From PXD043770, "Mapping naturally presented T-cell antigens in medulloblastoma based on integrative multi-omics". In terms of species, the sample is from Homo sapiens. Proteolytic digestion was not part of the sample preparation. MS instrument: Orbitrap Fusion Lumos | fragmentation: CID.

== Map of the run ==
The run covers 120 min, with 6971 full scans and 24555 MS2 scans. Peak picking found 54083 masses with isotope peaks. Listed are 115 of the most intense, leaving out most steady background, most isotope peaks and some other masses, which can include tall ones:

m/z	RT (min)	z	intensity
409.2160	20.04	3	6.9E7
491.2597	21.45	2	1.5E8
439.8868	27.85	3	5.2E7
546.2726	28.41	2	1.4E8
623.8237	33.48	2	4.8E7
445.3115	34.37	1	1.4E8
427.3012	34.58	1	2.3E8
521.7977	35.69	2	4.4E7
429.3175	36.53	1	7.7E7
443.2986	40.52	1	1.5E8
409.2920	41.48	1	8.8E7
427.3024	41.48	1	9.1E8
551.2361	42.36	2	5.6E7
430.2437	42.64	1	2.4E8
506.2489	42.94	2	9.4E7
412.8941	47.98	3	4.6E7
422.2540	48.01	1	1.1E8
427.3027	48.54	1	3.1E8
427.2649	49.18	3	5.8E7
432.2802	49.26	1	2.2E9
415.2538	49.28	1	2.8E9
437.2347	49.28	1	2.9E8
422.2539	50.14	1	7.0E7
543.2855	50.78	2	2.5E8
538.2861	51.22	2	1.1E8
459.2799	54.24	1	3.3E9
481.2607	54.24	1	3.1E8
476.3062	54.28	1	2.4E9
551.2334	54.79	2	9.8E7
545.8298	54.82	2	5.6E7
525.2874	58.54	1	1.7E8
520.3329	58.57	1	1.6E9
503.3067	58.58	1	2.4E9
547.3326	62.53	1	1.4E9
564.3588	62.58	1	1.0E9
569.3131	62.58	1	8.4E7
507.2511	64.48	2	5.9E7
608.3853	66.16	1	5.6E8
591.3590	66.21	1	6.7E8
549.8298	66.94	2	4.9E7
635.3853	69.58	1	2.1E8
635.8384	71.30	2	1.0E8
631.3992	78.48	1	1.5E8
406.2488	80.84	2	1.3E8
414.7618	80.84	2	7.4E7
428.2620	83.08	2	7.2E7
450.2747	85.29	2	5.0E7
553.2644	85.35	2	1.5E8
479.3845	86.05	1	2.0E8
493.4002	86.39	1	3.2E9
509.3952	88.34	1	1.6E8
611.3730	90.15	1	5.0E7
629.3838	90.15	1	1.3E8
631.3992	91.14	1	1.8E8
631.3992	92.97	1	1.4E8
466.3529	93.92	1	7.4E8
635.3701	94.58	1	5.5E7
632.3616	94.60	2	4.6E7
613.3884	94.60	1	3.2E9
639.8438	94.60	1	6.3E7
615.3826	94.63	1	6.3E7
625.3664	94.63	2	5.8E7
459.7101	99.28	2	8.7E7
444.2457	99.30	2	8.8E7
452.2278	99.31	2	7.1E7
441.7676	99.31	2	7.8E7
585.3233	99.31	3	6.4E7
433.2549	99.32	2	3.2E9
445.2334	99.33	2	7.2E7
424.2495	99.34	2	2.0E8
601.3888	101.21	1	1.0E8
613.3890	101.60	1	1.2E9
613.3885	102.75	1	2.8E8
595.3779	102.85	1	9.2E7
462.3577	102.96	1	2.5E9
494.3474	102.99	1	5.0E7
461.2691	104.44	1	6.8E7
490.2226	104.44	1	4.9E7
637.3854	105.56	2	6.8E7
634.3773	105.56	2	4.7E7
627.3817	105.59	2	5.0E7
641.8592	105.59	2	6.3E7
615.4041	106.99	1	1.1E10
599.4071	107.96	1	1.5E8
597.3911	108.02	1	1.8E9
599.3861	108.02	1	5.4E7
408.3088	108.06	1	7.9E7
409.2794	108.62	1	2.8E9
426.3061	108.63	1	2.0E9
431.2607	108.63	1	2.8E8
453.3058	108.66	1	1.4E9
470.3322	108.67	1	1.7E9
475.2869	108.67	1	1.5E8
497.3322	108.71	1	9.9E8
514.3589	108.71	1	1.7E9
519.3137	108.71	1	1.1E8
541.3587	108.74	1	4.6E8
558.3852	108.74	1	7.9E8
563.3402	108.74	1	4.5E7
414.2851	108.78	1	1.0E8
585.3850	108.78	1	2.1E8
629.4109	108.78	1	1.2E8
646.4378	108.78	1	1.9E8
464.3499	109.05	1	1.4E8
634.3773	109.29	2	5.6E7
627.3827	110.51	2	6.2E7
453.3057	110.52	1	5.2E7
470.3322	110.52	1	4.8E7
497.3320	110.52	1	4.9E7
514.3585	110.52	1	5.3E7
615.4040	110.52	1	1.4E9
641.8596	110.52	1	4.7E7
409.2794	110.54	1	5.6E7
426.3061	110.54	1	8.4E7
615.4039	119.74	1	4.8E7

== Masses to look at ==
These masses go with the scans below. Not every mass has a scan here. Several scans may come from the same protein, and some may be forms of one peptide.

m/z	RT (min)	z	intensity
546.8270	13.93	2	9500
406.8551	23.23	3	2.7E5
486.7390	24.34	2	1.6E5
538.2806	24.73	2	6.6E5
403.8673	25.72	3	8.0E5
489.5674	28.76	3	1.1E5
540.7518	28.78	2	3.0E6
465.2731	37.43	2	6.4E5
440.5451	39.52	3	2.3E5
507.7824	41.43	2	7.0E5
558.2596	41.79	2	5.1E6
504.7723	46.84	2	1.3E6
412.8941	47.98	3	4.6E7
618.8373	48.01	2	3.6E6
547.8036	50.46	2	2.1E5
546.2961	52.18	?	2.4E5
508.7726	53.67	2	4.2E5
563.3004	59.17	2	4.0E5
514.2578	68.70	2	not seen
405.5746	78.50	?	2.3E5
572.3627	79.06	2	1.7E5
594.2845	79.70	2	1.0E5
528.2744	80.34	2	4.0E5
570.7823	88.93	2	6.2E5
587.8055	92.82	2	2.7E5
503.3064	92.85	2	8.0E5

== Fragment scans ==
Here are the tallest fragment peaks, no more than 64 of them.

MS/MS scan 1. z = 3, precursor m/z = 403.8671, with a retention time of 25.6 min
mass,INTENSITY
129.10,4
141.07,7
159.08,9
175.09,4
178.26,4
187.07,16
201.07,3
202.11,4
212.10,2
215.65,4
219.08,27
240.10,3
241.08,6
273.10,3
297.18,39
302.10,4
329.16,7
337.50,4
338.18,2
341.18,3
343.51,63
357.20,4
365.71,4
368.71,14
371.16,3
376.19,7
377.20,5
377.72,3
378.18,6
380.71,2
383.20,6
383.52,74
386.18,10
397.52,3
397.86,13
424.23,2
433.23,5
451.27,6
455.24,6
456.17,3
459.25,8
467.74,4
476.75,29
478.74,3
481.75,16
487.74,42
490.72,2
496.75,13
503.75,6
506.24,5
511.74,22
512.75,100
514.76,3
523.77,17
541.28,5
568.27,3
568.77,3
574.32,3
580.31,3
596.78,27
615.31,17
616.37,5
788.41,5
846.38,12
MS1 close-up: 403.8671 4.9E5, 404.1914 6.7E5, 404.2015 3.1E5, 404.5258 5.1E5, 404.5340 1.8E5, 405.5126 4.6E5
Fragment ions: 338.18 (y2 +RY) | 451.27 (y3 +L) | 580.31 (y4 +E) | 368.71 (y5^2 +R) | 433.23 (y6^2 +E) | 476.75 (y7^2 +S) | 514.76 (b8^2) | 424.23 (y6-18^2) | 467.74 (y7-18^2) | 240.10 (b2-18) | 241.08 (b2-17) | 456.17 (b4-18) | 371.16 (b6-18^2) | 397.86 (parent-18^3)
ID: QESERELRY
Estimated confidence: probable, 90%
Protein: Phospholipid-transporting ATPase VA (ATP10A, O60312)

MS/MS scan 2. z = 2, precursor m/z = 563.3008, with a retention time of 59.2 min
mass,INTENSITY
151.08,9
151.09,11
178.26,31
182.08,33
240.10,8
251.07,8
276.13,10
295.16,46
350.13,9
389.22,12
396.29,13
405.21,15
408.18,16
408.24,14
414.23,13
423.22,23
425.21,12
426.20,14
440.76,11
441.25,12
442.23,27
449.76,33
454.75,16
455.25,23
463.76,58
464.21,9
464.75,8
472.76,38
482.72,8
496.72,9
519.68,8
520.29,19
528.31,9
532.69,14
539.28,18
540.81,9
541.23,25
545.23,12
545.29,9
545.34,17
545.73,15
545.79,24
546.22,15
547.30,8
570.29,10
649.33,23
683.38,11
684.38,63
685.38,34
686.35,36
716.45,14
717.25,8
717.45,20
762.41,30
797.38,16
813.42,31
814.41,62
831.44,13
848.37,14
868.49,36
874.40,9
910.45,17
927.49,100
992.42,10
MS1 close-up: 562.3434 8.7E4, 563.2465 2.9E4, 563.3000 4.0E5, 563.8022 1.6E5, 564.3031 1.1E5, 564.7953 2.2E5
Fragment ions: 182.08 (y1 +Y) | 295.16 (y2 +L) | 423.22 (y3 +Q) | 570.29 (y4 +F) | 683.38 (y5 +L) | 868.49 (y7 +GK) | 831.44 (b7) | 472.76 (b8^2 +L) | 405.21 (y3-18) | 240.10 (b2-18) | 425.21 (b4-18) | 426.20 (b4-17) | 539.28 (b5-17) | 686.35 (b6-17) | 813.42 (b7-18) | 814.41 (b7-17) | 927.49 (b8-17) | 463.76 (b8-18^2) | 276.13 (int. FQ) | 389.22 (int. LFQ)
ID: QEGKLFQLY
Estimated confidence: confident, 99%
Protein: Large ribosomal subunit protein mL41 (MRPL41, Q8IXM3)

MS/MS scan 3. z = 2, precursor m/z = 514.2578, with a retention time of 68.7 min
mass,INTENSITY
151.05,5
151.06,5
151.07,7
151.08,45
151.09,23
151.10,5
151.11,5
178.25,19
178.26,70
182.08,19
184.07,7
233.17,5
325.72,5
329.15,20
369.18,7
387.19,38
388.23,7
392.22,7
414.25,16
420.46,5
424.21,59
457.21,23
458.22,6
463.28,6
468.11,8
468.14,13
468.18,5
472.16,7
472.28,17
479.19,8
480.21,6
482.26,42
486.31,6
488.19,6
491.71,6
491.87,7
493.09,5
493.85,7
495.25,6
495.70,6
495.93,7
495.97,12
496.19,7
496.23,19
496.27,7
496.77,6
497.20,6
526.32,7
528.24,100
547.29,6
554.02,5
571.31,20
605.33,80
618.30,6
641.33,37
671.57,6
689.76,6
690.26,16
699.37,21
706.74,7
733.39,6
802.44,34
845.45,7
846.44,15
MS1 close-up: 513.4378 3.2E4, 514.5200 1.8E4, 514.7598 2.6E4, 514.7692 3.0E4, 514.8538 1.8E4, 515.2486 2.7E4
Fragment ions: 182.08 (y1 +Y) | 329.15 (y2 +F) | 457.21 (y3 +Q) | 528.24 (y4 +A) | 641.33 (y5 +I) | 387.19 (b4) | 571.31 (b6 +IA) | 699.37 (b7 +Q) | 846.44 (b8 +F) | 369.18 (b4-18) | 482.26 (b5-18)
ID: SEAVIAQFY
Estimated confidence: confident, 99%
Protein: Sortilin-related receptor (SORL1, Q92673)

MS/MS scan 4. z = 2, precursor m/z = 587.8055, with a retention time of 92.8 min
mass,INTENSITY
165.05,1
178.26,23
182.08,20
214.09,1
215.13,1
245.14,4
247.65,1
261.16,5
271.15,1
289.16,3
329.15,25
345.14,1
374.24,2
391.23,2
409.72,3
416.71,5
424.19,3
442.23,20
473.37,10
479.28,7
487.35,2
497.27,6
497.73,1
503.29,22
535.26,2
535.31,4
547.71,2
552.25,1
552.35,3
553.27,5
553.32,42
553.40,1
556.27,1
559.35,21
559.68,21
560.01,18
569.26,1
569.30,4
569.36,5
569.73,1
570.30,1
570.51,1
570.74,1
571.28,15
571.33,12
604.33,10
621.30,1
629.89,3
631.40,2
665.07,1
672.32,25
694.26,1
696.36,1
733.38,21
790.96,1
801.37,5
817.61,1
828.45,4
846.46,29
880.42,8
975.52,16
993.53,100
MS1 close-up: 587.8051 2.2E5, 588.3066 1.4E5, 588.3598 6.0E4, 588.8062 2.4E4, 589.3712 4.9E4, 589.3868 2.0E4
Fragment ions: 182.08 (y1 +Y) | 329.15 (y2 +F) | 442.23 (y3 +L) | 571.28 (y4 +E) | 672.32 (y5 +T) | 801.37 (y6 +E) | 261.16 (b2 +IF) | 374.24 (b3 +L) | 503.29 (b4 +E) | 604.33 (b5 +T) | 733.38 (b6 +E) | 846.46 (b7 +L) | 993.53 (b8 +F) | 553.27 (y4-18) | 828.45 (b7-18) | 975.52 (b8-18)
ID: IFLETELFY
Estimated confidence: confident, 99%
Protein: ATP synthase F(1) complex subunit alpha, mitochondrial (ATP5F1A, P25705)

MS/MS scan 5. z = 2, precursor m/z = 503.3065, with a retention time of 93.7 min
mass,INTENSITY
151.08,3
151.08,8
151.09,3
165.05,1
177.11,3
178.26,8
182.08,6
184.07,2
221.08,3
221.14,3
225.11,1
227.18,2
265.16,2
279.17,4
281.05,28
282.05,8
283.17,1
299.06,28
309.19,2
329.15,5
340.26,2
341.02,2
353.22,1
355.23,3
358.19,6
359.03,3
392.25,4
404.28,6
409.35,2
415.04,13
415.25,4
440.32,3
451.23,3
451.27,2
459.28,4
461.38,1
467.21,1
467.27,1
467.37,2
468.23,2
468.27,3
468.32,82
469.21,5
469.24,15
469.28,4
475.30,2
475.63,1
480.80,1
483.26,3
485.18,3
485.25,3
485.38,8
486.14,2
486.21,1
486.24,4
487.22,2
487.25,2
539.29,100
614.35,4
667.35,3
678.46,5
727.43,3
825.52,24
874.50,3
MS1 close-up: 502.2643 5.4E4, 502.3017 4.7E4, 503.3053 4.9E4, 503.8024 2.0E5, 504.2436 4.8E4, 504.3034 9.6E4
Fragment ions: none made
ID: not identified
Some peaks fit a peptide that may have been co-isolated: LLIGAPLFY, charge 2, m/z 503.80; its peaks: 182.08 (y1) | 227.18 (b2) | 329.15 (y2) | 340.26 (b3) | 468.32 (b5) | 539.29 (y4) | 667.35 (y6) | 678.46 (b7) | 825.52 (b8)

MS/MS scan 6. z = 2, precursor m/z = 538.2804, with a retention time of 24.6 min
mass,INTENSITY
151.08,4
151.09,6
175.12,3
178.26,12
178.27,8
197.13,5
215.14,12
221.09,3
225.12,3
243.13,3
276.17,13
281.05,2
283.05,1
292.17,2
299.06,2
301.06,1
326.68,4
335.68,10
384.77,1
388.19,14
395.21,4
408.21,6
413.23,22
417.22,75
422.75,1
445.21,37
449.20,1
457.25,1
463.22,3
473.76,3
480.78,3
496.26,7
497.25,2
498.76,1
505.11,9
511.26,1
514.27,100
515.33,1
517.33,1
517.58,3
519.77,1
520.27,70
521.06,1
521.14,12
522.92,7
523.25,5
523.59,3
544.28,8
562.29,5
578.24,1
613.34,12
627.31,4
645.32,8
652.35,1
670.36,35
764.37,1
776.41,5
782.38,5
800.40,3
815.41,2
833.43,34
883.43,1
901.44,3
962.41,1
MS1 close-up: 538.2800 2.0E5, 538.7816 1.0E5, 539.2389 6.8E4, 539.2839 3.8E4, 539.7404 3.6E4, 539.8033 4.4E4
Fragment ions: 175.12 (y1 +R) | 276.17 (y2 +T) | 413.23 (y3 +H) | 514.27 (y4 +T) | 613.34 (y5 +V) | 670.36 (y6 +G) | 335.68 (y6^2) | 833.43 (y7 +Y) | 417.22 (y7^2) | 473.76 (y8^2 +I) | 243.13 (b2 +EI) | 463.22 (b4 +YG) | 562.29 (b5 +V) | 800.40 (b7 +TH) | 901.44 (b8 +T) | 395.21 (y3-18) | 496.26 (y4-18) | 497.25 (y4-17) | 652.35 (y6-18) | 326.68 (y6-18^2) | 815.41 (y7-18) | 408.21 (y7-18^2) | 225.12 (b2-18) | 388.19 (b3-18) | 445.21 (b4-18) | 544.28 (b5-18) | 645.32 (b6-18) | 782.38 (b7-18) | 883.43 (b8-18) | 215.14 (a2) | 221.09 (int. YG)
ID: EIYGVTHTR
Estimated confidence: confident, 99%
Protein: Pre-mRNA-splicing factor SYF1 (XAB2, Q9HCS7)

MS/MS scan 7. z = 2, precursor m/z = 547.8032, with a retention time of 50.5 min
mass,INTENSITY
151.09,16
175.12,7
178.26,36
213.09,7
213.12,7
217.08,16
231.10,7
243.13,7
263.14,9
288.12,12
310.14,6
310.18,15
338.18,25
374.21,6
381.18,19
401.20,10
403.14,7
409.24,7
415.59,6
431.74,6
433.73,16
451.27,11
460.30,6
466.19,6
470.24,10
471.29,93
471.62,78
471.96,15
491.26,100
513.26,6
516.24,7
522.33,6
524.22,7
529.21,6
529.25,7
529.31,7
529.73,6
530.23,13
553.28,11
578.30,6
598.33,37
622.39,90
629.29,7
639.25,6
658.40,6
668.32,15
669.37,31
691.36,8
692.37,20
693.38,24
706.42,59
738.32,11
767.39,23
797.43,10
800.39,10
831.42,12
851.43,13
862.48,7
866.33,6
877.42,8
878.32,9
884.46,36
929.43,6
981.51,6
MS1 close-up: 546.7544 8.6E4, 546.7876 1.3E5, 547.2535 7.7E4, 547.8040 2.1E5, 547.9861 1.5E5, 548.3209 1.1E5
Fragment ions: 175.12 (y1 +R) | 338.18 (y2 +Y) | 451.27 (y3 +I) | 598.33 (y4 +F) | 669.37 (y5 +A) | 797.43 (y6 +Q) | 884.46 (y7 +S) | 981.51 (y8 +P) | 491.26 (y8^2) | 433.73 (y7-18^2)
ID: LPSQAFIYR
Estimated confidence: confident, 99%
Protein: Constitutive coactivator of peroxisome proliferator-activated receptor gamma (FAM120B, Q96EK7)

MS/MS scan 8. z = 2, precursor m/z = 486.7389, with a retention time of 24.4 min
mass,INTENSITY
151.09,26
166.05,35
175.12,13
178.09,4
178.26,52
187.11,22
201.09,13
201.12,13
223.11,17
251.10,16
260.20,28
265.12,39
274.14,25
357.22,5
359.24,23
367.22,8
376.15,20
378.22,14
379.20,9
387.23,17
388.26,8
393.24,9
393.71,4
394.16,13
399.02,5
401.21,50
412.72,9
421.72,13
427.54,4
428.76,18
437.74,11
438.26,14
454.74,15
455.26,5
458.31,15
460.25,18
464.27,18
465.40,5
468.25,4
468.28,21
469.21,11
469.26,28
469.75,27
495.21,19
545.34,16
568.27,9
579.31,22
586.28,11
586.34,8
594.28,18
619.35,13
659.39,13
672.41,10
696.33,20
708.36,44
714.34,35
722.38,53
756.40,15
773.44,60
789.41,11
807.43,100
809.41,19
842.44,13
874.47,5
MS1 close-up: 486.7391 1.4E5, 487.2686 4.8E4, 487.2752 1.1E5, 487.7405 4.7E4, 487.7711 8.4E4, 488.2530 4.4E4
Fragment ions: 166.05 (y1 +M(ox)) | 265.12 (y2 +V) | 394.16 (y3 +E) | 495.21 (y4 +T) | 594.28 (y5 +V) | 722.38 (y6 +K) | 809.41 (y7 +S) | 251.10 (b2 +YS) | 379.20 (b3 +K) | 579.31 (b5 +VT) | 708.36 (b6 +E) | 807.43 (b7 +V) | 201.12 (y2-64) | 376.15 (y3-18) | 460.25 (b4-18) | 789.41 (b7-18) | 223.11 (a2) | 454.74 (parent-64^2)
ID: YSKVTEVM(ox)
Estimated confidence: confident, 99%
Protein: Dedicator of cytokinesis protein 9 (DOCK9, Q9BZ29)
Looks chimeric with: AETGQVQKI, charge 2, m/z 487.27; its peaks: 201.09 (b2) | 260.20 (y2) | 388.26 (y3) | 586.28 (b6) | 672.41 (y6) | 714.34 (b7) | 842.44 (b8)

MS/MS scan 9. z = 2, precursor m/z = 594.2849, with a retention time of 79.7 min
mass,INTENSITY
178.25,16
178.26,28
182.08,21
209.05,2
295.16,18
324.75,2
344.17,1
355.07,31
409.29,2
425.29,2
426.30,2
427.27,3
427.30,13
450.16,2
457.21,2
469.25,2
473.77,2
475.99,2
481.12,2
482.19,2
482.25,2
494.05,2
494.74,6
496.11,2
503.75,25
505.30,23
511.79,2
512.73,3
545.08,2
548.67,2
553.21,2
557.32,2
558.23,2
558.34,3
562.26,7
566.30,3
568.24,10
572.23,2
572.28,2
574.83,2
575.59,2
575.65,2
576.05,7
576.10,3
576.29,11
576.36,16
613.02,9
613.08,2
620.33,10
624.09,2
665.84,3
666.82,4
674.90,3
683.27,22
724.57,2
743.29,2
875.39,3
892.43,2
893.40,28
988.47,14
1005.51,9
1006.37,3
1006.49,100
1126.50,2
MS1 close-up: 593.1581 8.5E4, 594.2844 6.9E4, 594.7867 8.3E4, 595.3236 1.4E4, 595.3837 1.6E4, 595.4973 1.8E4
Fragment ions: 182.08 (y1 +Y) | 295.16 (y2 +L) | 505.30 (y4 +PL) | 620.33 (y5 +D) | 568.24 (b4) | 683.27 (b5 +D) | 893.40 (b7 +PL) | 1006.49 (b8 +L) | 875.39 (b7-18) | 988.47 (b8-18)
ID: EFYQDPLLY
Estimated confidence: confident, 98%
Protein: Intermembrane lipid transfer protein VPS13B (VPS13B, Q7Z7G8)

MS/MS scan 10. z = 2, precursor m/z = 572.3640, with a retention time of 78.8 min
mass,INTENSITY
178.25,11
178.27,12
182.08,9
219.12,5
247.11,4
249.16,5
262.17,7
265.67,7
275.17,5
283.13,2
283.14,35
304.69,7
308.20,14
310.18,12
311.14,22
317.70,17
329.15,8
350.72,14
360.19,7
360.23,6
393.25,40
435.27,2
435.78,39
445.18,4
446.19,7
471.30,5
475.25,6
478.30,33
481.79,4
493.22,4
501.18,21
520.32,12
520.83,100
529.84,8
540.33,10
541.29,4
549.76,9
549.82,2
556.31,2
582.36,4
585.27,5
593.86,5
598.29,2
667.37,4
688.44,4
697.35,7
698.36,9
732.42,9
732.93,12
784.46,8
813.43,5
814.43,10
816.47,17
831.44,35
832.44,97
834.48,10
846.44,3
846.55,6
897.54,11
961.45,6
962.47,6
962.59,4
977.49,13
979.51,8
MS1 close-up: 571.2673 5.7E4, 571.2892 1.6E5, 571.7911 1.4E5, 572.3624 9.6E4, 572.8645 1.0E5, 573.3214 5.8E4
Fragment ions: none made
ID: no reliable match

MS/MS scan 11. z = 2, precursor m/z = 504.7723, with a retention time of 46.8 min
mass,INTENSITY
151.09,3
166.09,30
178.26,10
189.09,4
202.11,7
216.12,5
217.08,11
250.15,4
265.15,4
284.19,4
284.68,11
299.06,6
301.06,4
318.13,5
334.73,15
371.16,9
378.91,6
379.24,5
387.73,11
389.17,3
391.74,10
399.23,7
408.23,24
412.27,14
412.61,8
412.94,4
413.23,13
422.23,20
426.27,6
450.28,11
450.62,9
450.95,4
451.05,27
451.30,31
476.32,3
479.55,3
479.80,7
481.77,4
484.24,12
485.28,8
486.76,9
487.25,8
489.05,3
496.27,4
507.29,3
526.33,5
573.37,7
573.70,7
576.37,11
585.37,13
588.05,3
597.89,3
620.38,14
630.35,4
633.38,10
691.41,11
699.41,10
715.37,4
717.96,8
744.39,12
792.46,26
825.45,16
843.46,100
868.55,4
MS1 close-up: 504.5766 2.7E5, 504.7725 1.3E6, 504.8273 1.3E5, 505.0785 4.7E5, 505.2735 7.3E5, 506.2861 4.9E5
Fragment ions: 166.09 (y1 +F) | 265.15 (y2 +V) | 507.29 (y4 +KN) | 620.38 (y5 +L) | 691.41 (y6 +A) | 792.46 (y7 +T) | 217.08 (b2 +SE) | 318.13 (b3 +T) | 389.17 (b4 +A) | 630.35 (b6 +LK) | 744.39 (b7 +N) | 843.46 (b8 +V) | 422.23 (b8^2) | 387.73 (y7-18^2) | 371.16 (b4-18) | 484.24 (b5-18) | 825.45 (b8-18) | 413.23 (b8-18^2) | 189.09 (a2)
ID: SETALKNVF
Estimated confidence: confident, 99%
Protein: Dedicator of cytokinesis protein 9 (DOCK9, Q9BZ29)

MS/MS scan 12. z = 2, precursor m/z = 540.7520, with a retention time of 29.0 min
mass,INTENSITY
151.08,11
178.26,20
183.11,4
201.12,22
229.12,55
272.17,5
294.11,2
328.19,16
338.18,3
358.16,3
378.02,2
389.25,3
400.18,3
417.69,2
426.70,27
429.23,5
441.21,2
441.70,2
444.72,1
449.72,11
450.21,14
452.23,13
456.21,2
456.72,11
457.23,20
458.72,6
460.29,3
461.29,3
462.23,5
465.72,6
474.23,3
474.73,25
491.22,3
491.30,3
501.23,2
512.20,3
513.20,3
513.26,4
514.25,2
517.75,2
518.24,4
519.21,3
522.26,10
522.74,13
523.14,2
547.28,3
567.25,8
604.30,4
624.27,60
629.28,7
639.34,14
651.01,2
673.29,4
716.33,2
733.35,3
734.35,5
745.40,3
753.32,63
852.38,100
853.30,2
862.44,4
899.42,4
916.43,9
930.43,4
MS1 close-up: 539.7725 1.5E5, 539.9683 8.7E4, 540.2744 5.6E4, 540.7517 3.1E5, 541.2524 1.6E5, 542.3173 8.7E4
Fragment ions: 338.18 (y2 +RY) | 452.23 (y3 +N) | 567.25 (y4 +D) | 624.27 (y5 +G) | 753.32 (y6 +E) | 852.38 (y7 +V) | 426.70 (y7^2) | 491.22 (y8^2 +E) | 229.12 (b2 +VE) | 328.19 (b3 +V) | 457.23 (b4 +E) | 514.25 (b5 +G) | 629.28 (b6 +D) | 899.42 (b8 +NR) | 450.21 (b8^2) | 417.69 (y7-18^2) | 441.21 (b8-18^2) | 441.70 (b8-17^2) | 201.12 (a2) | 429.23 (a4) | 358.16 (int. EVE)
ID: VEVEGDNRY
Estimated confidence: confident, 99%
Protein: Dolichyl-diphosphooligosaccharide--protein glycosyltransferase subunit 2 (RPN2, P04844)

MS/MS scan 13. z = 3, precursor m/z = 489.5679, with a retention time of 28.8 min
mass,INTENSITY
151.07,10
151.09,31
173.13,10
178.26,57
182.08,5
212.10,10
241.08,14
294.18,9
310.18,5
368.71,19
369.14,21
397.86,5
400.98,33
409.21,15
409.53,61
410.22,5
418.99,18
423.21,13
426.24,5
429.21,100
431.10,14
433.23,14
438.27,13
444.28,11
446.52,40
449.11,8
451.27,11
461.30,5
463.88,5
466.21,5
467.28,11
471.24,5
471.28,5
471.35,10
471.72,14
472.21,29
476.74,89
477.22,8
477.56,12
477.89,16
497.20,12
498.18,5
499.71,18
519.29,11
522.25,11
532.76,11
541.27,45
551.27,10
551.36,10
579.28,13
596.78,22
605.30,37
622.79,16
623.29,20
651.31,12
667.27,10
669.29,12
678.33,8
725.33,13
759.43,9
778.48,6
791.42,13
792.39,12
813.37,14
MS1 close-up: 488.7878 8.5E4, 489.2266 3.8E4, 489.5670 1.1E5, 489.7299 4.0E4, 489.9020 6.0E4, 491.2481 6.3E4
Compared with scan 1, the neutral mass is about 257.10 Da heavier. The peaks in common include scan 1's y3, y5^2, y6^2 and y7^2.
Fragment ions: 182.08 (y1 +Y) | 451.27 (y3 +LR) | 368.71 (y5^2 +RE) | 433.23 (y6^2 +E) | 476.74 (y7^2 +S) | 541.27 (y8^2 +E) | 605.30 (y9^2 +Q) | 596.78 (y9-17^2) | 241.08 (b2-17) | 369.14 (b3-17) | 497.20 (b4-18) | 498.18 (b4-17) | 499.71 (b8-18^2)
ID: QEQESERELRY
Estimated confidence: confident, 99%
Protein: Phospholipid-transporting ATPase VA (ATP10A, O60312)

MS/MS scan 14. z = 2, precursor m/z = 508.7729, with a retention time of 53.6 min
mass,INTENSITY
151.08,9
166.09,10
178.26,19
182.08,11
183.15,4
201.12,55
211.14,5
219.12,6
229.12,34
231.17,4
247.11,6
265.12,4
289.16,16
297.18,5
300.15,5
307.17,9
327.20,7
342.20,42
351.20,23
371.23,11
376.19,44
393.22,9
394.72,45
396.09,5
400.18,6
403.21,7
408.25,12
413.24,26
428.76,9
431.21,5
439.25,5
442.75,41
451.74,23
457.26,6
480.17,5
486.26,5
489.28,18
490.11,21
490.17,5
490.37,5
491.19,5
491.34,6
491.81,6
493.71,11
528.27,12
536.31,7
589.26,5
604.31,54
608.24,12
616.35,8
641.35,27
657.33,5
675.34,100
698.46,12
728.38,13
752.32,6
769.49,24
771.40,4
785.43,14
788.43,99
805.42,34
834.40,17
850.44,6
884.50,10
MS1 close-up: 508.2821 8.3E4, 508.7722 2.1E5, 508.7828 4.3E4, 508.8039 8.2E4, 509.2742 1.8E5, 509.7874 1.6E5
Fragment ions: 289.16 (y2 +NR) | 376.19 (y3 +S) | 489.28 (y4 +I) | 604.31 (y5 +D) | 675.34 (y6 +A) | 788.43 (y7 +I) | 394.72 (y7^2) | 229.12 (b2 +DI) | 342.20 (b3 +I) | 413.24 (b4 +A) | 528.27 (b5 +D) | 641.35 (b6 +I) | 728.38 (b7 +S) | 657.33 (y6-18) | 771.40 (y7-17) | 201.12 (a2) | 300.15 (int. IAD)
ID: DIIADISNR
Estimated confidence: confident, 99%
Protein: Scinderin (SCIN, Q9Y6U3)

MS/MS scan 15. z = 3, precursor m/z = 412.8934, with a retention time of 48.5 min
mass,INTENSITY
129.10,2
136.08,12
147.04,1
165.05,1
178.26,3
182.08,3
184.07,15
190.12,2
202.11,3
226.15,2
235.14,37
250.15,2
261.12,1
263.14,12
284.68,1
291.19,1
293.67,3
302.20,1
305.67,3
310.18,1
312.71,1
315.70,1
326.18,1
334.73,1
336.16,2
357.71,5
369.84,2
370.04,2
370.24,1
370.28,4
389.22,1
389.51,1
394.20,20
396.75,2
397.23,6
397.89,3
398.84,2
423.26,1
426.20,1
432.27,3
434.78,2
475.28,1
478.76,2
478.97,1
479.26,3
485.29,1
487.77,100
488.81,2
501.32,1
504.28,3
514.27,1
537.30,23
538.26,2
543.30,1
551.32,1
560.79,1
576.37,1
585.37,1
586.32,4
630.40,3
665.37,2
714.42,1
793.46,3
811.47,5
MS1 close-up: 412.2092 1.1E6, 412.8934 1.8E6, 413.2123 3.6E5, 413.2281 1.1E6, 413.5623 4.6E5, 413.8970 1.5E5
Fragment ions: 182.08 (y1 +Y) | 310.18 (y2 +K) | 423.26 (y3 +L) | 586.32 (y4 +Y) | 293.67 (y4^2) | 714.42 (y5 +K) | 357.71 (y5^2) | 811.47 (y6 +P) | 487.77 (y7^2 +Y) | 537.30 (y8^2 +V) | 263.14 (b2 +YV) | 426.20 (b3 +Y) | 326.18 (b5^2 +PK) | 479.26 (y7-17^2) | 235.14 (a2) | 226.15 (int. PK) | 261.12 (int. YP) | 389.22 (int. YPK) | 630.40 (int. PKYLK) | 136.08 (immonium Y)
ID: YVYPKYLKY
Estimated confidence: confident, 99%
Protein: Dedicator of cytokinesis protein 9 (DOCK9, Q9BZ29)

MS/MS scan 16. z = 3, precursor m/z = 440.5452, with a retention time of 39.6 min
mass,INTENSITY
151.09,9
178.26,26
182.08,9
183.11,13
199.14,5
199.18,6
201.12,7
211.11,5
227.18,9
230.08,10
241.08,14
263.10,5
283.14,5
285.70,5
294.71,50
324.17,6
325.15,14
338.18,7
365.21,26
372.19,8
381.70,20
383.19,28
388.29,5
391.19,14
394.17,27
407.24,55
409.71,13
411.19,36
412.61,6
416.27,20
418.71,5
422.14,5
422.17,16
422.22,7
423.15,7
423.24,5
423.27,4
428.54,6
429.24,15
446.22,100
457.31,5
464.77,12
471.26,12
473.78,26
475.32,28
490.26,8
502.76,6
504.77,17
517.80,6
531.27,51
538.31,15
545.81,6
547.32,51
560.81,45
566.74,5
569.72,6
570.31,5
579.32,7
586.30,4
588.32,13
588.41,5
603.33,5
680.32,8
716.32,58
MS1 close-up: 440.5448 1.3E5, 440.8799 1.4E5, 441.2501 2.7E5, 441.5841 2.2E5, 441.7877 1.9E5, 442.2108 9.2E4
Fragment ions: 182.08 (y1 +Y) | 338.18 (y5^2) | 381.70 (y6^2 +S) | 446.22 (y7^2 +E) | 502.76 (y8^2 +L) | 531.27 (y9^2 +G) | 241.08 (b2-18) | 411.19 (b4-18)
ID: EEGLESHLRSY
Estimated confidence: confident, 99%
Protein: Dedicator of cytokinesis protein 9 (DOCK9, Q9BZ29)

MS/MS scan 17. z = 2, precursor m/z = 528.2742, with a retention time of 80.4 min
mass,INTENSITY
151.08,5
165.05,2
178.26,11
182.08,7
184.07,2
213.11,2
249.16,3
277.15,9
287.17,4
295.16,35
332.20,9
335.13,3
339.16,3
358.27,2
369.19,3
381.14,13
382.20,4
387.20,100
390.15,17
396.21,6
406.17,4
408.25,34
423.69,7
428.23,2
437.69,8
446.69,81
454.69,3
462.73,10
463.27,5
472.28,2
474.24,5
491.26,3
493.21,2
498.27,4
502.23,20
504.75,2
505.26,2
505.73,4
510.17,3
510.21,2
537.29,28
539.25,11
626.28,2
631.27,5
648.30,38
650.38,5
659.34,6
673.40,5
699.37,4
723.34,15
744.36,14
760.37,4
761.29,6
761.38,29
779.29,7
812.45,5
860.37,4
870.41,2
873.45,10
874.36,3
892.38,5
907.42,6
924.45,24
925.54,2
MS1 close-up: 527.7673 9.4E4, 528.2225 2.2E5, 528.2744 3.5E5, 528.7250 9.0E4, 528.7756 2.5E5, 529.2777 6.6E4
Fragment ions: 295.16 (y2 +YL) | 408.25 (y3 +I) | 537.29 (y4 +E) | 650.38 (y5 +L) | 335.13 (b3 +YGN) | 406.17 (b4 +A) | 648.30 (b6 +LE) | 761.38 (b7 +I) | 924.45 (b8 +Y) | 277.15 (y2-18) | 502.23 (b5-17) | 631.27 (b6-17) | 744.36 (b7-17) | 907.42 (b8-17)
ID: YGNALEIYL
Estimated confidence: confident, 99%
Protein: Vacuolar protein sorting-associated protein 41 homolog (VPS41, P49754)
Looks chimeric with: AIFPSPM(ox)LY, charge 2, m/z 527.77; its peaks: 182.08 (y1) | 332.20 (b3) | 539.25 (y4) | 626.28 (y5) | 723.34 (y6) | 760.37 (b7) | 870.41 (y7) | 873.45 (b8)

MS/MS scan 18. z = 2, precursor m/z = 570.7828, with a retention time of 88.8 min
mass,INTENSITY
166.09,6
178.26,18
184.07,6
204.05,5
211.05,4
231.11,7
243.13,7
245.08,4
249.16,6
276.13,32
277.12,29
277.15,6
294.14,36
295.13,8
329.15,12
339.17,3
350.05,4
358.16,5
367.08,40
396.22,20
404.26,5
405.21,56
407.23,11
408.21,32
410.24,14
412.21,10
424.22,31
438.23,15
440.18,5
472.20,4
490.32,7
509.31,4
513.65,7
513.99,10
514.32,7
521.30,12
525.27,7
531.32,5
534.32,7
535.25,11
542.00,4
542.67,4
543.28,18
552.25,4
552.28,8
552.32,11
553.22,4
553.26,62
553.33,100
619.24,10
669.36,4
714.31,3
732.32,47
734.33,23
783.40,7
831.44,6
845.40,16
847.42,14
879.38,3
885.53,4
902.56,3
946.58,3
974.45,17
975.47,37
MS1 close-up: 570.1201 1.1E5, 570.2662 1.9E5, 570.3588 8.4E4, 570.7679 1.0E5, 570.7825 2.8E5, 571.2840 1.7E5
Fragment ions: 166.09 (y1 +F) | 294.14 (y2 +Q) | 407.23 (y3 +L) | 669.36 (y5 +VY) | 783.40 (y7 +GG) | 245.08 (b2 +DE) | 358.16 (b3 +L) | 472.20 (b5 +GG) | 734.33 (b7 +VY) | 847.42 (b8 +L) | 975.47 (b9 +Q) | 276.13 (y2-18) | 277.12 (y2-17) | 552.28 (y4-18) | 553.26 (b6-18) | 405.21 (int. YLQ)
ID: DELGGVYLQF
Estimated confidence: confident, 99%
Protein: Dolichyl-diphosphooligosaccharide--protein glycosyltransferase subunit 2 (RPN2, P04844)

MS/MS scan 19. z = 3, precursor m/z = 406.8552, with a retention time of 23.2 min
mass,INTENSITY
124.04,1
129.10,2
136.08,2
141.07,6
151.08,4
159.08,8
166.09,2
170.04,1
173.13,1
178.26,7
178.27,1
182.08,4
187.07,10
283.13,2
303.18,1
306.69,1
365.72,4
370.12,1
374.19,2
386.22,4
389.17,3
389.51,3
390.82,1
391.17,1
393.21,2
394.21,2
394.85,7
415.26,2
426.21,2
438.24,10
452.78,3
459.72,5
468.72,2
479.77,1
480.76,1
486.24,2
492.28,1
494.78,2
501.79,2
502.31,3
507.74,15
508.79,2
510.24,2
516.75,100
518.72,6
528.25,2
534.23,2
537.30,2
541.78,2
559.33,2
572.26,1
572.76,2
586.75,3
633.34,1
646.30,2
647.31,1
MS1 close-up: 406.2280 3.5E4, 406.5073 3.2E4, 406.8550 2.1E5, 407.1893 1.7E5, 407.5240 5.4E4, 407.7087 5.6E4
Fragment ions: 182.08 (y1 +Y) | 283.13 (y2 +T) | 534.23 (y4 +NH) | 647.31 (y5 +L) | 459.72 (y7^2 +DR) | 516.75 (y8^2 +N) | 187.07 (b2 +GE) | 468.72 (b8^2) | 393.21 (y6-18^2) | 507.74 (y8-18^2) | 572.26 (y9-18^2) | 510.24 (b9-18^2) | 159.08 (a2) | 136.08 (immonium Y) | 572.76 (y9-18^2 13C)
ID: GENDRLNHTY
Estimated confidence: confident, 99%
Protein: Girdin (CCDC88A, Q3V6T2)

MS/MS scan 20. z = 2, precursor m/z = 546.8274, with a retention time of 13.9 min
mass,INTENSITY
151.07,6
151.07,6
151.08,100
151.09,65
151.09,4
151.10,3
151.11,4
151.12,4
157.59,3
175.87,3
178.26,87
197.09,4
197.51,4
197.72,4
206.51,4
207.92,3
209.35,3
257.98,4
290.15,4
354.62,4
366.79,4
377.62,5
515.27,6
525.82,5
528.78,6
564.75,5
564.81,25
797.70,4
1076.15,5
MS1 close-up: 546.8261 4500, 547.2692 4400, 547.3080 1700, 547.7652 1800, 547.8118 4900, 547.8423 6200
Fragment ions: none made
ID: not identified

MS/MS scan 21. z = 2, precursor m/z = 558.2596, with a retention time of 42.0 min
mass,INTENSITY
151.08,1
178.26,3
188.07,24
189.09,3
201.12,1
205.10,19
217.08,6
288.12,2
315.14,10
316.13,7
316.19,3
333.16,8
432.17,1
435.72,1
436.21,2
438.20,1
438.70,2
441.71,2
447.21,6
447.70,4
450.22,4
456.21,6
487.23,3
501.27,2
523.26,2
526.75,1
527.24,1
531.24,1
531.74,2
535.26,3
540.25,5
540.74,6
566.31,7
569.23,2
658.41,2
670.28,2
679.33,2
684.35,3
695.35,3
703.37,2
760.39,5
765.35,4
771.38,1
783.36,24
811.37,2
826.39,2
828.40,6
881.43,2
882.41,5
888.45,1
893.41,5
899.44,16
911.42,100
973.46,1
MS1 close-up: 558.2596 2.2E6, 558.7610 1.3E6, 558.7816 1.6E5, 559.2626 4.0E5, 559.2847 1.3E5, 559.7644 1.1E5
Fragment ions: 205.10 (y1 +W) | 333.16 (y2 +Q) | 684.35 (y5 +HTL) | 771.38 (y6 +S) | 828.40 (y7 +G) | 899.44 (y8 +A) | 450.22 (y8^2) | 217.08 (b2 +SE) | 288.12 (b3 +A) | 432.17 (b5 +GS) | 569.23 (b6 +H) | 670.28 (b7 +T) | 783.36 (b8 +L) | 911.42 (b9 +Q) | 456.21 (b9^2) | 315.14 (y2-18) | 316.13 (y2-17) | 811.37 (y7-17) | 881.43 (y8-18) | 882.41 (y8-17) | 441.71 (y8-17^2) | 765.35 (b8-18) | 893.41 (b9-18) | 447.21 (b9-18^2) | 447.70 (b9-17^2) | 189.09 (a2)
ID: SEAGSHTLQW
Estimated confidence: confident, 99%
Protein: HLA class I histocompatibility antigen, alpha chain E (HLA-E, P13747)

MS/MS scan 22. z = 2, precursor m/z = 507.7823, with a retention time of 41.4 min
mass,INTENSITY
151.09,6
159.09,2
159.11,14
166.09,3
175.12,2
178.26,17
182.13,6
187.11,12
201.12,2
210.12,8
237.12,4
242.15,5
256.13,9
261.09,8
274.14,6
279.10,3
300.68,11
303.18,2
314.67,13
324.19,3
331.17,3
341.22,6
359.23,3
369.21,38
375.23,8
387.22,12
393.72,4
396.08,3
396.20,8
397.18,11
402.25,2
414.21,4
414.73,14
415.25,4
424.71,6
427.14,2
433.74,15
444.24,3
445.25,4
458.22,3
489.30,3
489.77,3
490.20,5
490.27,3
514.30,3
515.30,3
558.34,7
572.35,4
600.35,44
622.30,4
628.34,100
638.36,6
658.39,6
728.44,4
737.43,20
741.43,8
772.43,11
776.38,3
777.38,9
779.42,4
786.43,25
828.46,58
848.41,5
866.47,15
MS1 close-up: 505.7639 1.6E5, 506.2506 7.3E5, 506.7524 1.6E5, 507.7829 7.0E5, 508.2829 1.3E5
Fragment ions: 175.12 (y1 +R) | 303.18 (y2 +Q) | 402.25 (y3 +V) | 628.34 (y5 +PE) | 314.67 (y5^2) | 741.43 (y6 +L) | 828.46 (y7 +S) | 414.73 (y7^2) | 187.11 (b2 +SV) | 274.14 (b3 +S) | 387.22 (b4 +L) | 256.13 (b3-18) | 369.21 (b4-18) | 159.11 (a2) | 359.23 (a4) | 201.12 (int. SL)
ID: SVSLPEVQR
Estimated confidence: confident, 99%
Protein: Extended synaptotagmin-2 (ESYT2, A0FGR8)

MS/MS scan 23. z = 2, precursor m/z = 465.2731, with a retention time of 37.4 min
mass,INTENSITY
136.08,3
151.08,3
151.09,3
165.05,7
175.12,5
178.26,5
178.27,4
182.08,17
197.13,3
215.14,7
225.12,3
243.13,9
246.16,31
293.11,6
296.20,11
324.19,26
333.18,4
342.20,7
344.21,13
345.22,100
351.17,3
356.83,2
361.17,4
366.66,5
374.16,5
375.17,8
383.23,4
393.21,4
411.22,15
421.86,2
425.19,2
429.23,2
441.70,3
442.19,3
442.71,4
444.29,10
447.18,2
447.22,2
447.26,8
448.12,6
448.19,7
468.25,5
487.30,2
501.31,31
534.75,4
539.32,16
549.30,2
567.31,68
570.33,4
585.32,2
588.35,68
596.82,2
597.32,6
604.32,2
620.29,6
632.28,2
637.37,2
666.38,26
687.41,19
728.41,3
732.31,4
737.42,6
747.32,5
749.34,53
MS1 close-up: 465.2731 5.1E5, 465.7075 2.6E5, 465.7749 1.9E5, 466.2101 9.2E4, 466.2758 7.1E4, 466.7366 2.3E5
Fragment ions: 175.12 (y1 +R) | 246.16 (y2 +A) | 345.22 (y3 +V) | 444.29 (y4 +V) | 501.31 (y5 +G) | 588.35 (y6 +S) | 687.41 (y7 +V) | 344.21 (y7^2) | 243.13 (b2 +EL) | 342.20 (b3 +V) | 429.23 (b4 +S) | 585.32 (b6 +GV) | 570.33 (y6-18) | 225.12 (b2-18) | 324.19 (b3-18) | 411.22 (b4-18) | 468.25 (b5-18) | 567.31 (b6-18) | 666.38 (b7-18) | 737.42 (b8-18) | 215.14 (a2)
ID: ELVSGVVAR
Estimated confidence: confident, 99%
Protein: Synaptic vesicle membrane protein VAT-1 homolog (VAT1, Q99536)

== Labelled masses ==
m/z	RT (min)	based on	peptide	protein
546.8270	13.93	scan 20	unknown	-
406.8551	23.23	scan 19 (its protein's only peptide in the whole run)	GENDRLNHTY	CCDC88A (rests on one peptide)
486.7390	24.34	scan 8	YSKVTEVM(ox)	DOCK9
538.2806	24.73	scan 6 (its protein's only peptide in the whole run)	EIYGVTHTR	XAB2 (rests on one peptide)
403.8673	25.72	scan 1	QESERELRY	ATP10A
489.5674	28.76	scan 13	QEQESERELRY	ATP10A
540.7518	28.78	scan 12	VEVEGDNRY	RPN2
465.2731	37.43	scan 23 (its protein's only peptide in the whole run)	ELVSGVVAR	VAT1 (rests on one peptide)
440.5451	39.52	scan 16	EEGLESHLRSY	DOCK9
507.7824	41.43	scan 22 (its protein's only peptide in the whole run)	SVSLPEVQR	ESYT2 (rests on one peptide)
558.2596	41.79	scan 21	SEAGSHTLQW	HLA-E
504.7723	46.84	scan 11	SETALKNVF	DOCK9
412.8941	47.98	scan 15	YVYPKYLKY	DOCK9
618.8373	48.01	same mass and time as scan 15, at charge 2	YVYPKYLKY	DOCK9
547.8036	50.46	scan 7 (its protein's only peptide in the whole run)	LPSQAFIYR	FAM120B (rests on one peptide)
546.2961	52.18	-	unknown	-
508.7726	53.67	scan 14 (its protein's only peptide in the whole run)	DIIADISNR	SCIN (rests on one peptide)
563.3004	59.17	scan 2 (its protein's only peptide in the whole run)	QEGKLFQLY	MRPL41 (rests on one peptide)
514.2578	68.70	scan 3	SEAVIAQFY	SORL1
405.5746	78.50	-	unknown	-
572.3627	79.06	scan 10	unknown	-
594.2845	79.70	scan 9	EFYQDPLLY	VPS13B
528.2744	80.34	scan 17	YGNALEIYL	VPS41
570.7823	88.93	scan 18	DELGGVYLQF	RPN2
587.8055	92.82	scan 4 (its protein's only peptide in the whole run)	IFLETELFY	ATP5F1A (rests on one peptide)
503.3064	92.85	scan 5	unknown	-

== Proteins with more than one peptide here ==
- Scans 1 and 13: 2 peptides of Phospholipid-transporting ATPase VA (ATP10A, O60312). These scans cover residues 683-693 of its 1499 residues.
- Scans 8, 11, 15 and 16: 4 peptides of Dedicator of cytokinesis protein 9 (DOCK9, Q9BZ29). These scans cover residues 644-652, 904-914, 1445-1453 and 1765-1772 of its 2069 residues.
- Scans 12 and 18: 2 peptides of Dolichyl-diphosphooligosaccharide--protein glycosyltransferase subunit 2 (RPN2, P04844). These scans cover residues 192-201 and 350-358 of its 631 residues.